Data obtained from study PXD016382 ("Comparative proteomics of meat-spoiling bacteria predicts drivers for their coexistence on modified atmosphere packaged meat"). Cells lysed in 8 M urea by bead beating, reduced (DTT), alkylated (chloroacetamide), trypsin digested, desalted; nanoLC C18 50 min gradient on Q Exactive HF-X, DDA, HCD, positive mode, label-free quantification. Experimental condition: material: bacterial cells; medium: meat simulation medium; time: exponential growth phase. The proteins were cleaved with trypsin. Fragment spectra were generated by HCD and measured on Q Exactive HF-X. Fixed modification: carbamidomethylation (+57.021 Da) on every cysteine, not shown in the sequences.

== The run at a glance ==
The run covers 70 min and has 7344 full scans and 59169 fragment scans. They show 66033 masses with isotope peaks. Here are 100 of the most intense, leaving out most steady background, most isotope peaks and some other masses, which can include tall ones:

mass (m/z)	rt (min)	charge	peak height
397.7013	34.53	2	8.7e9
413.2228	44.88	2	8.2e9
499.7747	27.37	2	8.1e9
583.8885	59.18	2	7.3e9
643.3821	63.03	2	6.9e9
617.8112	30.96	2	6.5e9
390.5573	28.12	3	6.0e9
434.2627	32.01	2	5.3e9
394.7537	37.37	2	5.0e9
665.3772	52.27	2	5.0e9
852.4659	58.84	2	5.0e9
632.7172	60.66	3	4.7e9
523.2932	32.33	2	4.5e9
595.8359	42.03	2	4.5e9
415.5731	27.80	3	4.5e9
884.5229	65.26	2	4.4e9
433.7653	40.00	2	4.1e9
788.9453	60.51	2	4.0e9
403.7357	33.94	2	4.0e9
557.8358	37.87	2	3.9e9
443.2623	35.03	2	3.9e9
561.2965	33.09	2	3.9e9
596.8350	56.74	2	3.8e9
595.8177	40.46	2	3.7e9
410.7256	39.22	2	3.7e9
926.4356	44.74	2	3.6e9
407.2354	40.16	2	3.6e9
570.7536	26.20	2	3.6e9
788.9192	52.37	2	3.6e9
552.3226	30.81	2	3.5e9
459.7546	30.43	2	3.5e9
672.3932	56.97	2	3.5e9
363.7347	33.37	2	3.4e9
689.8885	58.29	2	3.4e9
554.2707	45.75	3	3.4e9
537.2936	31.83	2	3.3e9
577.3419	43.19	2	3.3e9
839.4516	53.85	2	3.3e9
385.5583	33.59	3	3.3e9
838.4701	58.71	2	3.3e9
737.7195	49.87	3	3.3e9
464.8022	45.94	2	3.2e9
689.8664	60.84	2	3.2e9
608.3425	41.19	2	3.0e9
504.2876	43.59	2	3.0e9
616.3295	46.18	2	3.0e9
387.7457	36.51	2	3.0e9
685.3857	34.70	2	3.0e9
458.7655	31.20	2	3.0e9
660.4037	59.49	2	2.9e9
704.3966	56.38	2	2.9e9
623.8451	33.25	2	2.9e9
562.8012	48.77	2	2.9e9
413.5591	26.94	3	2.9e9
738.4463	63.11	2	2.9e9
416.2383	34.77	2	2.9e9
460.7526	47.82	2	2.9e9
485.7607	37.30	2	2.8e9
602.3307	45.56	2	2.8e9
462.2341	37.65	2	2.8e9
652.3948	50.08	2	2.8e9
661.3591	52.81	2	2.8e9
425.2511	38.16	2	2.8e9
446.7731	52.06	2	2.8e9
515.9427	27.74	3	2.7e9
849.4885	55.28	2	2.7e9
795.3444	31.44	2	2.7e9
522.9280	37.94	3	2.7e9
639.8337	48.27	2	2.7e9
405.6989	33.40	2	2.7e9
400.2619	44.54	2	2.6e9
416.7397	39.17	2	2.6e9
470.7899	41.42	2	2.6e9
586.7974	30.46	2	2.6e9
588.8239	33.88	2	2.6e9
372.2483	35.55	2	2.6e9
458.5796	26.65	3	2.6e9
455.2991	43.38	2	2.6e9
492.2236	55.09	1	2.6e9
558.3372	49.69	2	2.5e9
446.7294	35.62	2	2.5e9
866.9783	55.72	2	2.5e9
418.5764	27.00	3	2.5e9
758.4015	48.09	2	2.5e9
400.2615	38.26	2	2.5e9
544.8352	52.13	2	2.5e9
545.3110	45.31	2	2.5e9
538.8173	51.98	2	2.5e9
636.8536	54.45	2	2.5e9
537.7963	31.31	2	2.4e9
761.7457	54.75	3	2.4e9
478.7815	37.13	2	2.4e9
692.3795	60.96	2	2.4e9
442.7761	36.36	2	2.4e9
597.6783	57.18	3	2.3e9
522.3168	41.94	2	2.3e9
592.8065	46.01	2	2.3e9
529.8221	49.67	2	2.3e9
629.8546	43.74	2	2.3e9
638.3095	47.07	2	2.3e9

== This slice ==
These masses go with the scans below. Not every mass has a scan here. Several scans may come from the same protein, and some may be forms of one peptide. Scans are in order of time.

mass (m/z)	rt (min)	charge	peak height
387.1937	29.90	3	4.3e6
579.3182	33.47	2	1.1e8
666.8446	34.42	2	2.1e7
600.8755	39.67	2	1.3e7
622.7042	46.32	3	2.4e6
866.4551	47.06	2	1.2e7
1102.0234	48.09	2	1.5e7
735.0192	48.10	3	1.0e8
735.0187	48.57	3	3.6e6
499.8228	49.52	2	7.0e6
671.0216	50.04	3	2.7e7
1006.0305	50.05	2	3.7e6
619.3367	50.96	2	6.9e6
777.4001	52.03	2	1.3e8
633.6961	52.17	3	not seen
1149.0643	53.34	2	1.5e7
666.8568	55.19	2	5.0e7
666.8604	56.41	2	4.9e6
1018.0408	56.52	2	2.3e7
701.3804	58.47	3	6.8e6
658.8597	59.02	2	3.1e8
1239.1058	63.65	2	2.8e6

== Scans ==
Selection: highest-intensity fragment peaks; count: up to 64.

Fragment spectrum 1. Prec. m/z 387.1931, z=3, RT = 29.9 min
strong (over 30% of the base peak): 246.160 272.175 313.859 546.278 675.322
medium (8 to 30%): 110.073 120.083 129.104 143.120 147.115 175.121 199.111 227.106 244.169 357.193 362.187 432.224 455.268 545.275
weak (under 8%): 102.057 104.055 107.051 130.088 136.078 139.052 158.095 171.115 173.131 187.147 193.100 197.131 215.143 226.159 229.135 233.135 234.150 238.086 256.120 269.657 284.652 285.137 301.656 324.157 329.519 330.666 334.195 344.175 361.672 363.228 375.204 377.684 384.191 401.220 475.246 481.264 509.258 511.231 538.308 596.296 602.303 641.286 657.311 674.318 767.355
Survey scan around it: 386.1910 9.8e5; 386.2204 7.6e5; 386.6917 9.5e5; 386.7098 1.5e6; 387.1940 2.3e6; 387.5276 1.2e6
Putative IDs:
* EIHFSNGEAR: 90%
Explained peaks: a1 = 102.057; imm(H) = 110.073; imm(F) = 120.083; y1-17 = 158.095; y1 = 175.121; a2 = 215.143; y2 = 246.160; y9(3+) = 344.175; y3-18 = 357.193; b3-18 = 362.187; y3 = 375.204; y4 = 432.224; b4-18 = 509.258; b7-18 = 767.355

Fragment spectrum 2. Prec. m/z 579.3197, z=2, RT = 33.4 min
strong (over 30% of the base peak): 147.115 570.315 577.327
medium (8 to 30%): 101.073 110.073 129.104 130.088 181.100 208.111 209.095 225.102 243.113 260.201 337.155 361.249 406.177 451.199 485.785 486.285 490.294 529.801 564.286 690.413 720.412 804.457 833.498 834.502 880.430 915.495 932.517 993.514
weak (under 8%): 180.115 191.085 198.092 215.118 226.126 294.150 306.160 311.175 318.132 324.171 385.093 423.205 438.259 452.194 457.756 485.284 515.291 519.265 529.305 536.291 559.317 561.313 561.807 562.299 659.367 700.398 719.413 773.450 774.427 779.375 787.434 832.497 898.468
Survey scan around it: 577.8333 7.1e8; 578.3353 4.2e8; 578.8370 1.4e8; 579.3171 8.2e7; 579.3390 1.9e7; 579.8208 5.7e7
Putative IDs:
* QPQNISETLK: 99%
Explained peaks: a1 = 101.073; y1-18 = 129.104; y1-17 = 130.088; y1 = 147.115; b2-18 = 208.111; b2-17 = 209.095; internal-QN-28 = 215.118; internal-QN = 243.113; y2 = 260.201; internal-SET = 318.132; b3-17 = 337.155; y3 = 361.249; b4-17 = 451.199; y8-18(2+) = 457.756; y4 = 490.294; y9(2+) = 515.291; y5-18 = 559.317; b5-17 = 564.286; precursor-18(2+) = 570.315; y5 = 577.327; y6 = 690.413; b7-18 = 779.375; y7-17 = 787.434; y7 = 804.457; b8-18 = 880.430; y8-17 = 915.495; y8 = 932.517; b9-18 = 993.514

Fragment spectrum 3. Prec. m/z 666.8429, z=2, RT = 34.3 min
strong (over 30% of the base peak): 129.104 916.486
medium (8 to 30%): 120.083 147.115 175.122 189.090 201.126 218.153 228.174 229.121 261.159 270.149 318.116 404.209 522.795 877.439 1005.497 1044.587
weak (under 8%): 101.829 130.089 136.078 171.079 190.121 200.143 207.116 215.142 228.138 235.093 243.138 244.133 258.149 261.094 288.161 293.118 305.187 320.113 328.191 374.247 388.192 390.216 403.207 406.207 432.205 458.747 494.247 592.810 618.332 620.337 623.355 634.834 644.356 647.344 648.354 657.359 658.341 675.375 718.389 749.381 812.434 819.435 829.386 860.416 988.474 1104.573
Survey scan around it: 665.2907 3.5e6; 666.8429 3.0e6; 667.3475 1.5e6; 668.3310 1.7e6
Putative IDs:
* DIVQQESEVSAK: 99%
Explained peaks: y1-18 = 129.104; y1-17 = 130.089; y1 = 147.115; y2-18 = 200.143; a2 = 201.126; y2 = 218.153; b2 = 229.121; internal-VSA = 258.149; y3-17 = 288.161; y3 = 305.187; b3 = 328.191; y9-18(2+) = 494.247; y6 = 620.337; y7 = 749.381; y8-17 = 860.416; y8 = 877.439; y9-17 = 988.474; y9 = 1005.497; y10 = 1104.573

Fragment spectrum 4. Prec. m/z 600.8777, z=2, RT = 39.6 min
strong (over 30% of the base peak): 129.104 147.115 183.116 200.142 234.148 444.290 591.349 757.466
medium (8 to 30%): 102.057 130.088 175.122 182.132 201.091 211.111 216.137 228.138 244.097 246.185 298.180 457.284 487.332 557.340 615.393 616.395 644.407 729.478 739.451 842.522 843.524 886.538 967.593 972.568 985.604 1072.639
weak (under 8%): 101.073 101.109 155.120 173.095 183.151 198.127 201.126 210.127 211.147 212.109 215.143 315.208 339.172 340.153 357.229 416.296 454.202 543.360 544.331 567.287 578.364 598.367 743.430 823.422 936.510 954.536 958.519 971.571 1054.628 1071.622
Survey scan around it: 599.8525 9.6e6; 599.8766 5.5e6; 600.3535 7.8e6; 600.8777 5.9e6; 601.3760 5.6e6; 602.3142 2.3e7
Putative IDs:
* KSVEITVPISK: 90%
Explained peaks: a1 = 101.109; imm(E) = 102.057; y1-18 = 129.104; y1-17 = 130.088; y1 = 147.115; b2-18 = 198.127; b2 = 216.137; y2 = 234.148; b3-17 = 298.180; b3 = 315.208; y4 = 444.290; y5 = 543.360; b5 = 557.340; y6 = 644.407; b7-18 = 739.451; y8 = 886.538; b9 = 967.593; y9 = 985.604; b10 = 1054.628; y10 = 1072.639

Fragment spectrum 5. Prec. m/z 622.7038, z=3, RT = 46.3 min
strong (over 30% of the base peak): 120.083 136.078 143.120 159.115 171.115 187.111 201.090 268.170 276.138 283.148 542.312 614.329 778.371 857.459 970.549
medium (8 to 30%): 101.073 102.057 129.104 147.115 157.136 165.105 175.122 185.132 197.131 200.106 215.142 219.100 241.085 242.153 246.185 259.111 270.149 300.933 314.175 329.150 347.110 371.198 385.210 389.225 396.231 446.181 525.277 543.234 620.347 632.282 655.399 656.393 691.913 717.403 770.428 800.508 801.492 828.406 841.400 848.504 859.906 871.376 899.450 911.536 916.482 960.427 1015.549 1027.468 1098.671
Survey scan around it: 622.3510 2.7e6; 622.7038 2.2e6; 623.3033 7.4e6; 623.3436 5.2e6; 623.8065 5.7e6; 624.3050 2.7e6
Putative IDs:
* VAAELAAAAAVQPIKTDVK: 90%
Explained peaks: imm(Q) = 101.073; imm(E) = 102.057; y1-18 = 129.104; a2 = 143.120; y1 = 147.115; b2 = 171.115; b3 = 242.153; y2 = 246.185; b4 = 371.198; y13(2+) = 656.393; y14(2+) = 691.913; y17(2+) = 848.504; y8-17 = 911.536; y10 = 1098.671
Likely co-fragmented peptide: FQLSDIPAAQR/2 at m/z 623.34, with y1 = 175.122; b2 = 276.138; b3 = 389.225; y5 = 542.312; y6 = 655.399; y7 = 770.428; y8 = 857.459; y9 = 970.549

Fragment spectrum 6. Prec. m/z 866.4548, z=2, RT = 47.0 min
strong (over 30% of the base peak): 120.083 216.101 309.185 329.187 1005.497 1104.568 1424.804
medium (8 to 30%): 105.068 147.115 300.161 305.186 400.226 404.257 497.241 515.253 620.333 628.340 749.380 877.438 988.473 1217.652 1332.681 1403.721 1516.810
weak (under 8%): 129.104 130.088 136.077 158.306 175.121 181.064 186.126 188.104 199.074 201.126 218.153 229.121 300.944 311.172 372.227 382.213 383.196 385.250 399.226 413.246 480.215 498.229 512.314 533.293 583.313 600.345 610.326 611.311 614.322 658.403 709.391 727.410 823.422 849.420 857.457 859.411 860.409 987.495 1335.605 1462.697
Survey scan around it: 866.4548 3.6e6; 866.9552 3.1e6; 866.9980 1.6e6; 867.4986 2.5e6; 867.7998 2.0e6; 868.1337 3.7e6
Compared with scan 3, the neutral mass is about 399.22 Da heavier. Shared peaks include scan 3's y1, y2, y3, y6, y7, y8, y9 and y10. Moved by the same mass: that scan's b2 to 628.340 (b6 here), b3 to 727.410 (b7 here).
Putative IDs:
* SQLADIVQQESEVSAK: 99%
Explained peaks: y1-18 = 129.104; y1-17 = 130.088; y1 = 147.115; a2 = 188.104; b2-17 = 199.074; y2-17 = 201.126; b2 = 216.101; y2 = 218.153; internal-DI = 229.121; internal-LAD = 300.161; y3 = 305.186; b3-18 = 311.172; b3 = 329.187; a4 = 372.227; b4-18 = 382.213; b4-17 = 383.196; b4 = 400.226; y4 = 404.257; internal-LADI = 413.246; b5-18 = 497.241; b5-17 = 498.229; b5 = 515.253; a6 = 600.345; b6-18 = 610.326; b6-17 = 611.311; y6 = 620.333; b6 = 628.340; b7-18 = 709.391; b7 = 727.410; y7 = 749.380; y8-17 = 860.409; y8 = 877.438; y9-18 = 987.495; y9-17 = 988.473; y9 = 1005.497; y10 = 1104.568; y11 = 1217.652; y12 = 1332.681; y13 = 1403.721; y14 = 1516.810

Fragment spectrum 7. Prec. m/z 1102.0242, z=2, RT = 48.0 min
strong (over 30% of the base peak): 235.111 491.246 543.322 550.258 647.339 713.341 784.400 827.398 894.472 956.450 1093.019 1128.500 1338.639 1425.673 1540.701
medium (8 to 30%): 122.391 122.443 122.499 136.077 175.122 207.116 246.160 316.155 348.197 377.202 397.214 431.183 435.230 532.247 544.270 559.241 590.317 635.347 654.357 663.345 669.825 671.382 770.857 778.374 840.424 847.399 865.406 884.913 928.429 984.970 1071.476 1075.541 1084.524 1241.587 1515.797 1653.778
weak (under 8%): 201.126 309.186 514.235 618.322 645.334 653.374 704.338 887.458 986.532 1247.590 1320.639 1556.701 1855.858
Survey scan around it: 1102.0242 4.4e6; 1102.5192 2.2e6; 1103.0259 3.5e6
Putative IDs:
* AYLSDLDSPIGDGDHGVNMAR: 99%
Explained peaks: imm(Y) = 136.077; y1 = 175.122; internal-LS = 201.126; a2 = 207.116; b2 = 235.111; y2 = 246.160; internal-LSD = 316.155; b3 = 348.197; y3 = 377.202; internal-SDLD = 431.183; b4 = 435.230; y4 = 491.246; b5-18 = 532.247; b5 = 550.258; y5 = 590.317; a6 = 635.347; b6-18 = 645.334; y6 = 647.339; b6 = 663.345; y13(2+) = 669.825; y14-18(2+) = 704.338; y14(2+) = 713.341; y15(2+) = 770.857; b7 = 778.374; y7 = 784.400; y16(2+) = 827.398; b8-18 = 847.399; b8 = 865.406; y17(2+) = 884.913; y18(2+) = 928.429; y9 = 956.450; y19(2+) = 984.970; y10 = 1071.476; b10 = 1075.541; precursor-18(2+) = 1093.019; y11 = 1128.500; y12 = 1241.587; b12 = 1247.590; y13-18 = 1320.639; y13 = 1338.639; y14 = 1425.673; y15 = 1540.701; b15 = 1556.701; y16 = 1653.778; y18 = 1855.858

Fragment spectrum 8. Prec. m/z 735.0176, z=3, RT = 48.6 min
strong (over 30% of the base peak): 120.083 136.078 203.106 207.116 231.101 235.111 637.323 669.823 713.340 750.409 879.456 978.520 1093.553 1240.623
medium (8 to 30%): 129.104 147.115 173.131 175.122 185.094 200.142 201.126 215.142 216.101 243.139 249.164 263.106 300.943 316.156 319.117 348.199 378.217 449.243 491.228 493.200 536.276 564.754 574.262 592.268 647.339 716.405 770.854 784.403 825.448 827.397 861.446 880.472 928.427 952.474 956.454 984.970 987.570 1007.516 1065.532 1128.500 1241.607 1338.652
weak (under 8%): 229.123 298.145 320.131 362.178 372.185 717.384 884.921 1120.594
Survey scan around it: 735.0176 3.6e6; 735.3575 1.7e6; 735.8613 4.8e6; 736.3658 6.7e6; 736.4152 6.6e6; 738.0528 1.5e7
Same neutral mass as scan 7, in a different charge state. Recurring here: scan 7's y11, y13, y13(2+), y14(2+), y15(2+), y16(2+), y18(2+) and y19(2+).
Putative IDs:
* AYLSDLDSPIGDGDHGVNMAR: 99%
Explained peaks: imm(Y) = 136.078; y1 = 175.122; a2 = 207.116; b2 = 235.111; internal-LSD-18 = 298.145; internal-LSD = 316.156; b3 = 348.199; y11(2+) = 564.754; y6 = 647.339; y13(2+) = 669.823; y14(2+) = 713.340; y15(2+) = 770.854; y7 = 784.403; y16(2+) = 827.397; y18(2+) = 928.427; y9 = 956.454; y19(2+) = 984.970; y11 = 1128.500; y13 = 1338.652
Likely co-fragmented peptide: TEFDVELTSAGSSK/2 at m/z 735.86, with y1 = 147.115; b2 = 231.101; y5 = 449.243; b4 = 493.200; y6 = 536.276; b5 = 592.268; y7 = 637.323; y8 = 750.409; y9 = 879.456; y10 = 978.520; y11 = 1093.553; y12 = 1240.623

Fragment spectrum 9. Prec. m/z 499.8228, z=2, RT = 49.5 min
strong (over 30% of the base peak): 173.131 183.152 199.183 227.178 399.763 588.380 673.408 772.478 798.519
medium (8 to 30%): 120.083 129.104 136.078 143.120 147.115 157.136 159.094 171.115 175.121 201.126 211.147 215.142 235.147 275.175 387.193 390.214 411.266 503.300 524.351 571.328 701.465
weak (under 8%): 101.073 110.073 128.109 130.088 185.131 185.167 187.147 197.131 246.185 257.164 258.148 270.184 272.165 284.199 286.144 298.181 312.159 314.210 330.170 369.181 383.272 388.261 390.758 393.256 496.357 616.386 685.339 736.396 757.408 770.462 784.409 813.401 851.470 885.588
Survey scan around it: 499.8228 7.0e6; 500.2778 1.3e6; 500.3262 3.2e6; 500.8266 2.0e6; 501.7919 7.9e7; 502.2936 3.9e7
Putative IDs:
* SIPISLIQK: 99%
Explained peaks: imm(Q) = 101.073; y1-18 = 129.104; y1-17 = 130.088; y1 = 147.115; a2 = 173.131; b2 = 201.126; y2-18 = 257.164; y2-17 = 258.148; a3 = 270.184; y2 = 275.175; b3 = 298.181; internal-ISL = 314.210; y3 = 388.261; y7-18(2+) = 390.758; b4-18 = 393.256; y7(2+) = 399.763; b4 = 411.266; internal-PISLI = 524.351; y5 = 588.380; y6 = 701.465; y7 = 798.519
Likely co-fragmented peptide: ILVGILTNR/2 at m/z 499.83, with y1 = 175.121; b2 = 227.178; b4 = 383.272; y3 = 390.214; b5 = 496.357; y4 = 503.300; y5 = 616.386; y6 = 673.408; y7 = 772.478

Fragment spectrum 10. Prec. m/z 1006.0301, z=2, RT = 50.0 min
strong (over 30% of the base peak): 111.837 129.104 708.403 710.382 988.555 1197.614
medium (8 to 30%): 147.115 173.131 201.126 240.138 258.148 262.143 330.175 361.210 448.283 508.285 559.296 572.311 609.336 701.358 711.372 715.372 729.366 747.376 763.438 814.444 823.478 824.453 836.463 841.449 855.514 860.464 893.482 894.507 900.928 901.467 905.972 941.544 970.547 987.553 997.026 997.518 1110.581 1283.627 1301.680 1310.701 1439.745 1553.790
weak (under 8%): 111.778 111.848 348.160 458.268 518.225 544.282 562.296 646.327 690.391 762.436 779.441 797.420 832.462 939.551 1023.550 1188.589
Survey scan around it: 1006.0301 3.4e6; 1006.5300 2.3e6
Putative IDs:
* SLEKNELSSEAITTFVDK: 99%
Explained peaks: y1-18 = 129.104; y1 = 147.115; a2 = 173.131; b2 = 201.126; internal-EK-18 = 240.138; internal-EK = 258.148; y2 = 262.143; b3 = 330.175; y3 = 361.210; b4 = 458.268; y4 = 508.285; b5 = 572.311; y5 = 609.336; b6 = 701.358; y6 = 710.382; y13-18(2+) = 711.372; b7-17 = 797.420; b7 = 814.444; y15(2+) = 841.449; y8 = 894.507; b8 = 901.467; y16(2+) = 905.972; precursor-18(2+) = 997.026; precursor-17(2+) = 997.518; y9 = 1023.550; y10 = 1110.581; b11 = 1188.589; y11 = 1197.614; b12 = 1301.680; y12 = 1310.701; y13 = 1439.745; y14 = 1553.790

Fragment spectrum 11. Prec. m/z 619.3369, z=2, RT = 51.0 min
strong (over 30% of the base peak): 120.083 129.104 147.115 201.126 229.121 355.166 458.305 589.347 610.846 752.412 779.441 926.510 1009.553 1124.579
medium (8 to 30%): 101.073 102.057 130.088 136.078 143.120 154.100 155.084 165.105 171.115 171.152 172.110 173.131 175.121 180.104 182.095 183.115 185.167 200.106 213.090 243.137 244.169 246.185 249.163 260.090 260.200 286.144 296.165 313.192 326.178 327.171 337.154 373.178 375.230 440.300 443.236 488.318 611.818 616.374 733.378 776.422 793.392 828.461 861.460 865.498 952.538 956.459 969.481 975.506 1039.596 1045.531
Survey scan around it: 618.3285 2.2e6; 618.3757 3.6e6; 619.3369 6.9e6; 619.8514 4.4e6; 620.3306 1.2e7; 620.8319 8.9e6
Putative IDs:
* IDGSIYMPTLK: 99%
Explained peaks: y1-18 = 129.104; y1-17 = 130.088; imm(Y) = 136.078; y1 = 147.115; a2 = 201.126; b2 = 229.121; internal-DGS = 260.090; y2 = 260.200; b3 = 286.144; b4-18 = 355.166; b4 = 373.178; internal-MPTL = 443.236; y4 = 458.305; y5 = 589.347; y6 = 752.412; y7 = 865.498; y8 = 952.538; y9 = 1009.553; y10 = 1124.579

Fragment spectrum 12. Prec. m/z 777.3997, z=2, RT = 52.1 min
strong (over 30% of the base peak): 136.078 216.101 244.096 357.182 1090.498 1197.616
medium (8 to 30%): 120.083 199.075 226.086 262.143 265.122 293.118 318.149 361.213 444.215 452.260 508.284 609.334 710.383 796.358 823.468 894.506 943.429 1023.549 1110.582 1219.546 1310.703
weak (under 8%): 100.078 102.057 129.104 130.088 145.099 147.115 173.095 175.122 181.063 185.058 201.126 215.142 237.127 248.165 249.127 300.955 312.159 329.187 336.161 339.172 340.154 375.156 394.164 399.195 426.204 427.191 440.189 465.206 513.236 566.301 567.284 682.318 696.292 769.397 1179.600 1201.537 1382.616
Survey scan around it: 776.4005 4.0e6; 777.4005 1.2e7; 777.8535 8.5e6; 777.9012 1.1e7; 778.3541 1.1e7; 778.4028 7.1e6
Compared with scan 10, the neutral mass is about 457.26 Da lighter. Recurring here: scan 10's y4, y5, y6, y8, y9, y10, y11 and y12. Shifted by that mass: scan 10's b6 to 244.096 (b2 here), b7 to 357.182 (b3 here), b8 to 444.215 (b4 here).
Putative IDs:
* NELSSEAITTFVDK: 99%
Explained peaks: imm(E) = 102.057; imm(F) = 120.083; y1-18 = 129.104; y1-17 = 130.088; y1 = 147.115; internal-LS = 201.126; internal-IT = 215.142; a2 = 216.101; b2-18 = 226.086; b2 = 244.096; internal-TF = 249.127; y2 = 262.143; a3 = 329.187; b3-18 = 339.172; b3-17 = 340.154; b3 = 357.182; y3 = 361.213; internal-SSEA = 375.156; b4-18 = 426.204; b4-17 = 427.191; b4 = 444.215; y4 = 508.284; b5-18 = 513.236; y5 = 609.334; y6 = 710.383; y7 = 823.468; y8 = 894.506; y9 = 1023.549; y10 = 1110.582; y11-18 = 1179.600; y11 = 1197.616; y12 = 1310.703

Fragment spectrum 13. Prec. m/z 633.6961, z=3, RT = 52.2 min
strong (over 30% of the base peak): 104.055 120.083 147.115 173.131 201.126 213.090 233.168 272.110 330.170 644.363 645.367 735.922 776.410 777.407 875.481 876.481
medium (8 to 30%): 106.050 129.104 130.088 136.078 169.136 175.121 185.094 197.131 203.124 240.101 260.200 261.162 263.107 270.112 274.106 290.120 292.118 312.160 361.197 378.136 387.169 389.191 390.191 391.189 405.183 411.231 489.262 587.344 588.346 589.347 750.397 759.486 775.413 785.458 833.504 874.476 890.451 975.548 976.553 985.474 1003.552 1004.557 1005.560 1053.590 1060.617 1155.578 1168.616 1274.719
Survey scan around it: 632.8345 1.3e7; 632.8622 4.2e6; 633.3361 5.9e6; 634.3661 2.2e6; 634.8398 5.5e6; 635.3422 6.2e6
Putative IDs:
* SLEVPVDVSDVSGNIIKK: 90%
Explained peaks: y1-18 = 129.104; y1-17 = 130.088; y1 = 147.115; a2 = 173.131; b2 = 201.126; b3-18 = 312.160; b3 = 330.170; b4-18 = 411.231; y14(2+) = 735.922; y7 = 759.486; y15(2+) = 785.458; y10 = 1060.617; y12 = 1274.719

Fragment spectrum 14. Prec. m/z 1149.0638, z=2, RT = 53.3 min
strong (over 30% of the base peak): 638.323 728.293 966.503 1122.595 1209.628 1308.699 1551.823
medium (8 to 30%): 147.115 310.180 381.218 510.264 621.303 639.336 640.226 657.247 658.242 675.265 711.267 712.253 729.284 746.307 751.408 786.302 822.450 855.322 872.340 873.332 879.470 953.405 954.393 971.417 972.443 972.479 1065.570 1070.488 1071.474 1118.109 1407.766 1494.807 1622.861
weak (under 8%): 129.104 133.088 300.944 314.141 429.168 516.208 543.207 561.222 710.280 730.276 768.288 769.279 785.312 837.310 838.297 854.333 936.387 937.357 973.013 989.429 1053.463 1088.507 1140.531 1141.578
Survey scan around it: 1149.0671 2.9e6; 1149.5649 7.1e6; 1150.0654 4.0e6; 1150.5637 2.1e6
Putative IDs:
* ETTDNNAGSVVSGVSGAIQEAYK: 99%
Explained peaks: y1-18 = 129.104; y1 = 147.115; y2 = 310.180; b3-18 = 314.141; y3 = 381.218; b4-18 = 429.168; y4 = 510.264; b5-18 = 543.207; b5 = 561.222; y5 = 638.323; b6-17 = 658.242; b6 = 675.265; b7-18 = 728.293; b7-17 = 729.284; b7 = 746.307; y6 = 751.408; b8-18 = 785.312; b8-17 = 786.302; y7 = 822.450; b9-17 = 873.332; y8 = 879.470; y9 = 966.503; b10-18 = 971.417; b10 = 989.429; y10 = 1065.570; b11-18 = 1070.488; b11-17 = 1071.474; b11 = 1088.507; y11 = 1122.595; y12 = 1209.628; y13 = 1308.699; y14 = 1407.766; y15 = 1494.807; y16 = 1551.823; y17 = 1622.861

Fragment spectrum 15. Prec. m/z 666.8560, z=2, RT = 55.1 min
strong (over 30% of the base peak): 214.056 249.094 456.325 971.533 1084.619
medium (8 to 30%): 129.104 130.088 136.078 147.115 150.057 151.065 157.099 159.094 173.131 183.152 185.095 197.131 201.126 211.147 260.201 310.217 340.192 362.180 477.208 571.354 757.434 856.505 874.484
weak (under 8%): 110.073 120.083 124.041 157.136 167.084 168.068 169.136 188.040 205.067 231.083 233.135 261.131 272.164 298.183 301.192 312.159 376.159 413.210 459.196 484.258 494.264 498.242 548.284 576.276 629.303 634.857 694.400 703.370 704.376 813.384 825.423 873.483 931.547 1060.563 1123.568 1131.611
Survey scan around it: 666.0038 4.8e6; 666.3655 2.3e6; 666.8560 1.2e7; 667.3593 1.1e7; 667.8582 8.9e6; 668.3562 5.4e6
Putative IDs:
* TM(ox)LDVWDPVIK: 99%
Explained peaks: y1-18 = 129.104; y1-17 = 130.088; y1 = 147.115; imm(W) = 159.094; internal-PV-28 = 169.136; b2-64 = 185.095; internal-PV = 197.131; b2-18 = 231.083; internal-M(ox)L-28 = 233.135; b2 = 249.094; y2 = 260.201; internal-M(ox)L = 261.131; internal-PVI = 310.217; internal-DPV = 312.159; b3 = 362.180; internal-M(ox)LD = 376.159; b4-64 = 413.210; y4 = 456.325; b4-18 = 459.196; b4 = 477.208; internal-VWDP = 498.242; a5 = 548.284; y5 = 571.354; b5 = 576.276; precursor-64(2+) = 634.857; y6 = 757.434; b7-64 = 813.384; y7 = 856.505; y8 = 971.533; y9 = 1084.619

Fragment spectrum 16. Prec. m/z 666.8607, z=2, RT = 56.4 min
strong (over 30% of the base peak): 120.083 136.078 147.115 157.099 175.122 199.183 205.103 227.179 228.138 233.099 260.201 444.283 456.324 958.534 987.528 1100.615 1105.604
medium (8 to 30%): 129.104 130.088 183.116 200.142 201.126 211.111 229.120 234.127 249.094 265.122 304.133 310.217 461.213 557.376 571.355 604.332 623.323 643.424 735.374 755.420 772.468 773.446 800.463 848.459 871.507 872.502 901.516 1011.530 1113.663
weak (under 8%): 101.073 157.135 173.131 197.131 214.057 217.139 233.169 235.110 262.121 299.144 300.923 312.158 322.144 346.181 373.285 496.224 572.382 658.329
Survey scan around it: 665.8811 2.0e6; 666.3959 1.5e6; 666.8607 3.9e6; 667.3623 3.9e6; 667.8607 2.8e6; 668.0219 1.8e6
Same precursor as scan 15. A modification may sit on another residue here, which would move the fragments between the two sites. Shared peaks include that scan's y1, y2, y4 and y5.
Putative IDs:
* TMLDVW(ox)DPVIK: 75%
* something else: 25%
Explained peaks: y1-18 = 129.104; y1-17 = 130.088; y1 = 147.115; a2 = 205.103; b2 = 233.099; y2 = 260.201; internal-PVI = 310.217; internal-DPV = 312.158; b3 = 346.181; y4 = 456.324; b4 = 461.213; y5 = 571.355; y6-18 = 755.420; y7 = 872.502; y8 = 987.528; y9 = 1100.615

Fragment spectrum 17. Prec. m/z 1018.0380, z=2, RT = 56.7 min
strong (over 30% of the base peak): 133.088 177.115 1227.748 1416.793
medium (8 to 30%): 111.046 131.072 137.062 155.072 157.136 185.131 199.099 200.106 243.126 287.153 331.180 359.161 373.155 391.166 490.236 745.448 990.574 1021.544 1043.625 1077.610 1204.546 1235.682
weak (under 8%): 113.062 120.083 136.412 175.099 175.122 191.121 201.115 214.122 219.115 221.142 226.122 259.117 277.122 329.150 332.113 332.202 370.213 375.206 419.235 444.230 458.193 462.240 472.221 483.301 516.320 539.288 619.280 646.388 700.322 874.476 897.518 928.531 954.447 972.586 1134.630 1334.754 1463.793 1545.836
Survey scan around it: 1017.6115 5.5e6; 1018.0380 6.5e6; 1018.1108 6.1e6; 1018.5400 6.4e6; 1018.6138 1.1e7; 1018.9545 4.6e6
Putative IDs:
* EFNVEPEISPQLIATGYK: 90%
Explained peaks: imm(F) = 120.083; b2 = 277.122; b3-18 = 373.155; b3 = 391.166; a4 = 462.240; b4-18 = 472.221; b4 = 490.236; y5 = 539.288; b5 = 619.280; y9 = 990.574; y10 = 1077.610; y13 = 1416.793; y14 = 1545.836
Likely co-fragmented peptide: AQEELEVTLFEGTAGGGVVK/2 at m/z 1017.54, with b2 = 200.106; b3 = 329.150; b4 = 458.193; y6 = 516.320; b6 = 700.322; y10 = 874.476; y11 = 1021.544; y12 = 1134.630; y13 = 1235.682; y14 = 1334.754; y15 = 1463.793

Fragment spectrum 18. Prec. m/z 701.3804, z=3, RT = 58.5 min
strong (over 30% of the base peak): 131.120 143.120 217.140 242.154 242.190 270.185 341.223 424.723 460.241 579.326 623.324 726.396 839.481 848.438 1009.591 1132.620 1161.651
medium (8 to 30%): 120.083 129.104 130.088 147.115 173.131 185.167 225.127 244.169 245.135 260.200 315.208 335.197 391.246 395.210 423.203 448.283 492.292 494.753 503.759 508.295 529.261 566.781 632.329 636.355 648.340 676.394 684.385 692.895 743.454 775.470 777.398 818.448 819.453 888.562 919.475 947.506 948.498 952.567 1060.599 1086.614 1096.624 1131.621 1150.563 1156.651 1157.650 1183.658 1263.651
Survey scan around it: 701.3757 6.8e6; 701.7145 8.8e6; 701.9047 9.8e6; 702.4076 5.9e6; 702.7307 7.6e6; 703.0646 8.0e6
Putative IDs:
* SIGHIDPGAASSGLLFSTMLK: 99%
Explained peaks: imm(F) = 120.083; y1-18 = 129.104; y1-17 = 130.088; y1 = 147.115; a2 = 173.131; internal-ML-28 = 217.140; y2-18 = 242.190; internal-ML = 245.135; y2 = 260.200; y3 = 391.246; b4 = 395.210; internal-GHID = 423.203; b9(2+) = 424.723; b10(2+) = 460.241; y4 = 492.292; b11-18(2+) = 494.753; b11(2+) = 503.759; b5 = 508.295; b13-18(2+) = 566.781; y5 = 579.326; b6 = 623.324; b14(2+) = 632.329; y6 = 726.396; b8 = 777.398; y7 = 839.481; b9 = 848.438; b10 = 919.475; y8 = 952.567; y9 = 1009.591; y10 = 1096.624; b13 = 1150.563; y11 = 1183.658; b14 = 1263.651
Likely co-fragmented peptide: LQTGDIVDILTSK/2 at m/z 701.90, with b2 = 242.154; y3 = 335.197; y4 = 448.283; y6 = 676.394; y7 = 775.470; y10 = 1060.599; y11 = 1161.651

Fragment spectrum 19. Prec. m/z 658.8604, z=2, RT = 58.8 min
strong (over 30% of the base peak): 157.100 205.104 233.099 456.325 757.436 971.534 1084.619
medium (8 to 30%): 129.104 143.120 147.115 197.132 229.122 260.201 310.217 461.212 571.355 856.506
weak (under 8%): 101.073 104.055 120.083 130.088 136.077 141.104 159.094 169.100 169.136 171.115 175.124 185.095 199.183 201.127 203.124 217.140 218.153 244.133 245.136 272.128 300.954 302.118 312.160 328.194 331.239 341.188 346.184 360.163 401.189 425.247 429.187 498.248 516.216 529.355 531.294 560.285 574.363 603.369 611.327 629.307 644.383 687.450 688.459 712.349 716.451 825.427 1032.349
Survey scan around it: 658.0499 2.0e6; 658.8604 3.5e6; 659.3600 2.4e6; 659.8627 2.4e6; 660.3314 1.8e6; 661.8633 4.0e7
Relative to scan 15, the neutral mass is about 15.99 Da lighter. Shared peaks include scan 15's y1, y2, y4, y5, y6, y7, y8 and y9. Moved by the same mass: scan 15's b2 to 233.099, b3 to 346.184, b4 to 461.212, b5 to 560.285.
Putative IDs:
* TMLDVWDPVIK: 99%
Explained peaks: imm(M) = 104.055; y1-18 = 129.104; y1-17 = 130.088; y1 = 147.115; imm(W) = 159.094; internal-PV-28 = 169.136; internal-PV = 197.132; internal-LD-28 = 201.127; a2 = 205.104; internal-ML-28 = 217.140; internal-LD = 229.122; b2 = 233.099; internal-ML = 245.136; y2 = 260.201; internal-WD = 302.118; internal-PVI = 310.217; internal-DPV = 312.160; internal-LDV = 328.194; b3 = 346.184; internal-MLD = 360.163; internal-DVW = 401.189; internal-DPVI = 425.247; y4 = 456.325; b4 = 461.212; internal-DVWD = 516.216; b5 = 560.285; y5 = 571.355; y6 = 757.436; y7 = 856.506; y8 = 971.534; y9 = 1084.619

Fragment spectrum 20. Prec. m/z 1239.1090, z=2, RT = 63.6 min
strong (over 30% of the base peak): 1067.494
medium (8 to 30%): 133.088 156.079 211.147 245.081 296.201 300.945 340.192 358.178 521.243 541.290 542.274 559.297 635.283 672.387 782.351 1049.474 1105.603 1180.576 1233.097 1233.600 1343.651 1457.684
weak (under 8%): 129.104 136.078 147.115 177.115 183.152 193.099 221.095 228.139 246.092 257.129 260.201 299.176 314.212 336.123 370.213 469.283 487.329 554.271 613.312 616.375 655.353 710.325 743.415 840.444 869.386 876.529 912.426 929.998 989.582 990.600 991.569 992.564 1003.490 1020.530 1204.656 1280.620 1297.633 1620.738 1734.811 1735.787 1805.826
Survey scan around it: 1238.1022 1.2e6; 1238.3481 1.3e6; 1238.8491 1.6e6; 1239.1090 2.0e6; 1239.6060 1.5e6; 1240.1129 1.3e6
Putative IDs:
* ISLMNLANYNYLPTSFNYTTH: 99%
Explained peaks: imm(Y) = 136.078; y1 = 156.079; internal-LP-28 = 183.152; internal-LP = 211.147; internal-NL = 228.139; internal-MN = 246.092; y2 = 257.129; b3-18 = 296.201; internal-NLA = 299.176; b3 = 314.212; y3 = 358.178; y4 = 521.243; b5-18 = 541.290; b5-17 = 542.274; internal-YNYL = 554.271; b5 = 559.297; y5 = 635.283; b6-17 = 655.353; b6 = 672.387; internal-PTSFNY = 710.325; b7 = 743.415; y6 = 782.351; b8-17 = 840.444; y7 = 869.386; b9-17 = 1003.490; b9 = 1020.530; y9-18 = 1049.474; y9 = 1067.494; y10 = 1180.576; b11-17 = 1280.620; b11 = 1297.633; y11 = 1343.651; y12 = 1457.684; y13 = 1620.738; y14 = 1734.811; y15 = 1805.826

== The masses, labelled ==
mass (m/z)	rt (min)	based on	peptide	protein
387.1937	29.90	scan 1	EIHFSNGEAR	Uncharacterized protein (A0A1D2LNY8)
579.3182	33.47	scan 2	QPQNISETLK	dhaL
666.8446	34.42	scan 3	DIVQQESEVSAK	NlpC/P60 domain-containing protein (A0A291BYC1)
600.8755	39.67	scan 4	KSVEITVPISK	CdaA regulatory protein CdaR (A0A1D2L2N7)
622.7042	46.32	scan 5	VAAELAAAAAVQPIKTDVK	NlpC/P60 domain-containing protein (A0A291BYC1)
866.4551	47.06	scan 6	SQLADIVQQESEVSAK	NlpC/P60 domain-containing protein (A0A291BYC1)
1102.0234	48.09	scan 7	AYLSDLDSPIGDGDHGVNMAR	dhaL
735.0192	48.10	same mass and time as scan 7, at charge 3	AYLSDLDSPIGDGDHGVNMAR	dhaL
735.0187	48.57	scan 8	AYLSDLDSPIGDGDHGVNMAR	dhaL
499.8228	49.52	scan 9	SIPISLIQK	CdaA regulatory protein CdaR (A0A1D2L2N7)
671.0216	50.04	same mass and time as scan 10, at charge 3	SLEKNELSSEAITTFVDK	dhaL
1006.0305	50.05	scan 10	SLEKNELSSEAITTFVDK	dhaL
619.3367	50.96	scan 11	IDGSIYMPTLK	Uncharacterized protein (A0A1D2LNY8)
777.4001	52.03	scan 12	NELSSEAITTFVDK	dhaL
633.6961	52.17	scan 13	SLEVPVDVSDVSGNIIKK	CdaA regulatory protein CdaR (A0A1D2L2N7)
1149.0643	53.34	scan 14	ETTDNNAGSVVSGVSGAIQEAYK	NlpC/P60 domain-containing protein (A0A291BYC1)
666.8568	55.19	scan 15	TM(ox)LDVWDPVIK	dhaL
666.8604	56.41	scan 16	TMLDVW(ox)DPVIK (uncertain)	dhaL, if the peptide is right
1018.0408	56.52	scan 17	EFNVEPEISPQLIATGYK	CdaA regulatory protein CdaR (A0A1D2L2N7)
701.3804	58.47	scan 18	SIGHIDPGAASSGLLFSTMLK	dhaL
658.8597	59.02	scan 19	TMLDVWDPVIK	dhaL
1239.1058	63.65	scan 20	ISLMNLANYNYLPTSFNYTTH	Uncharacterized protein (A0A1D2LNY8)

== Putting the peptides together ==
- Scans 1, 11 and 20: 3 peptides of Uncharacterized protein (CNY62_07655, A0A1D2LNY8). These scans cover residues 51-61 and 73-103 of its 103 residues.
- Scans 2, 7, 8, 10, 12, 15, 18 and 19: 6 peptides of phosphoenolpyruvate--glycerone phosphotransferase (dhaL, A0A1D2KTQ8). These scans cover residues 23-43, 56-65, 126-154 and 172-192 of its 198 residues. Scan 16 may belong here too.
- Scans 3, 5, 6 and 14: 4 peptides of NlpC/P60 domain-containing protein (CNY62_07085, A0A291BYC1). These scans cover residues 55-70, 218-236 and 282-304 of its 409 residues.
- Scans 4, 9, 13 and 17: 4 peptides of CdaA regulatory protein CdaR (CNY62_03630, A0A1D2L2N7). These scans cover residues 140-157, 221-231, 235-243 and 276-293 of its 377 residues.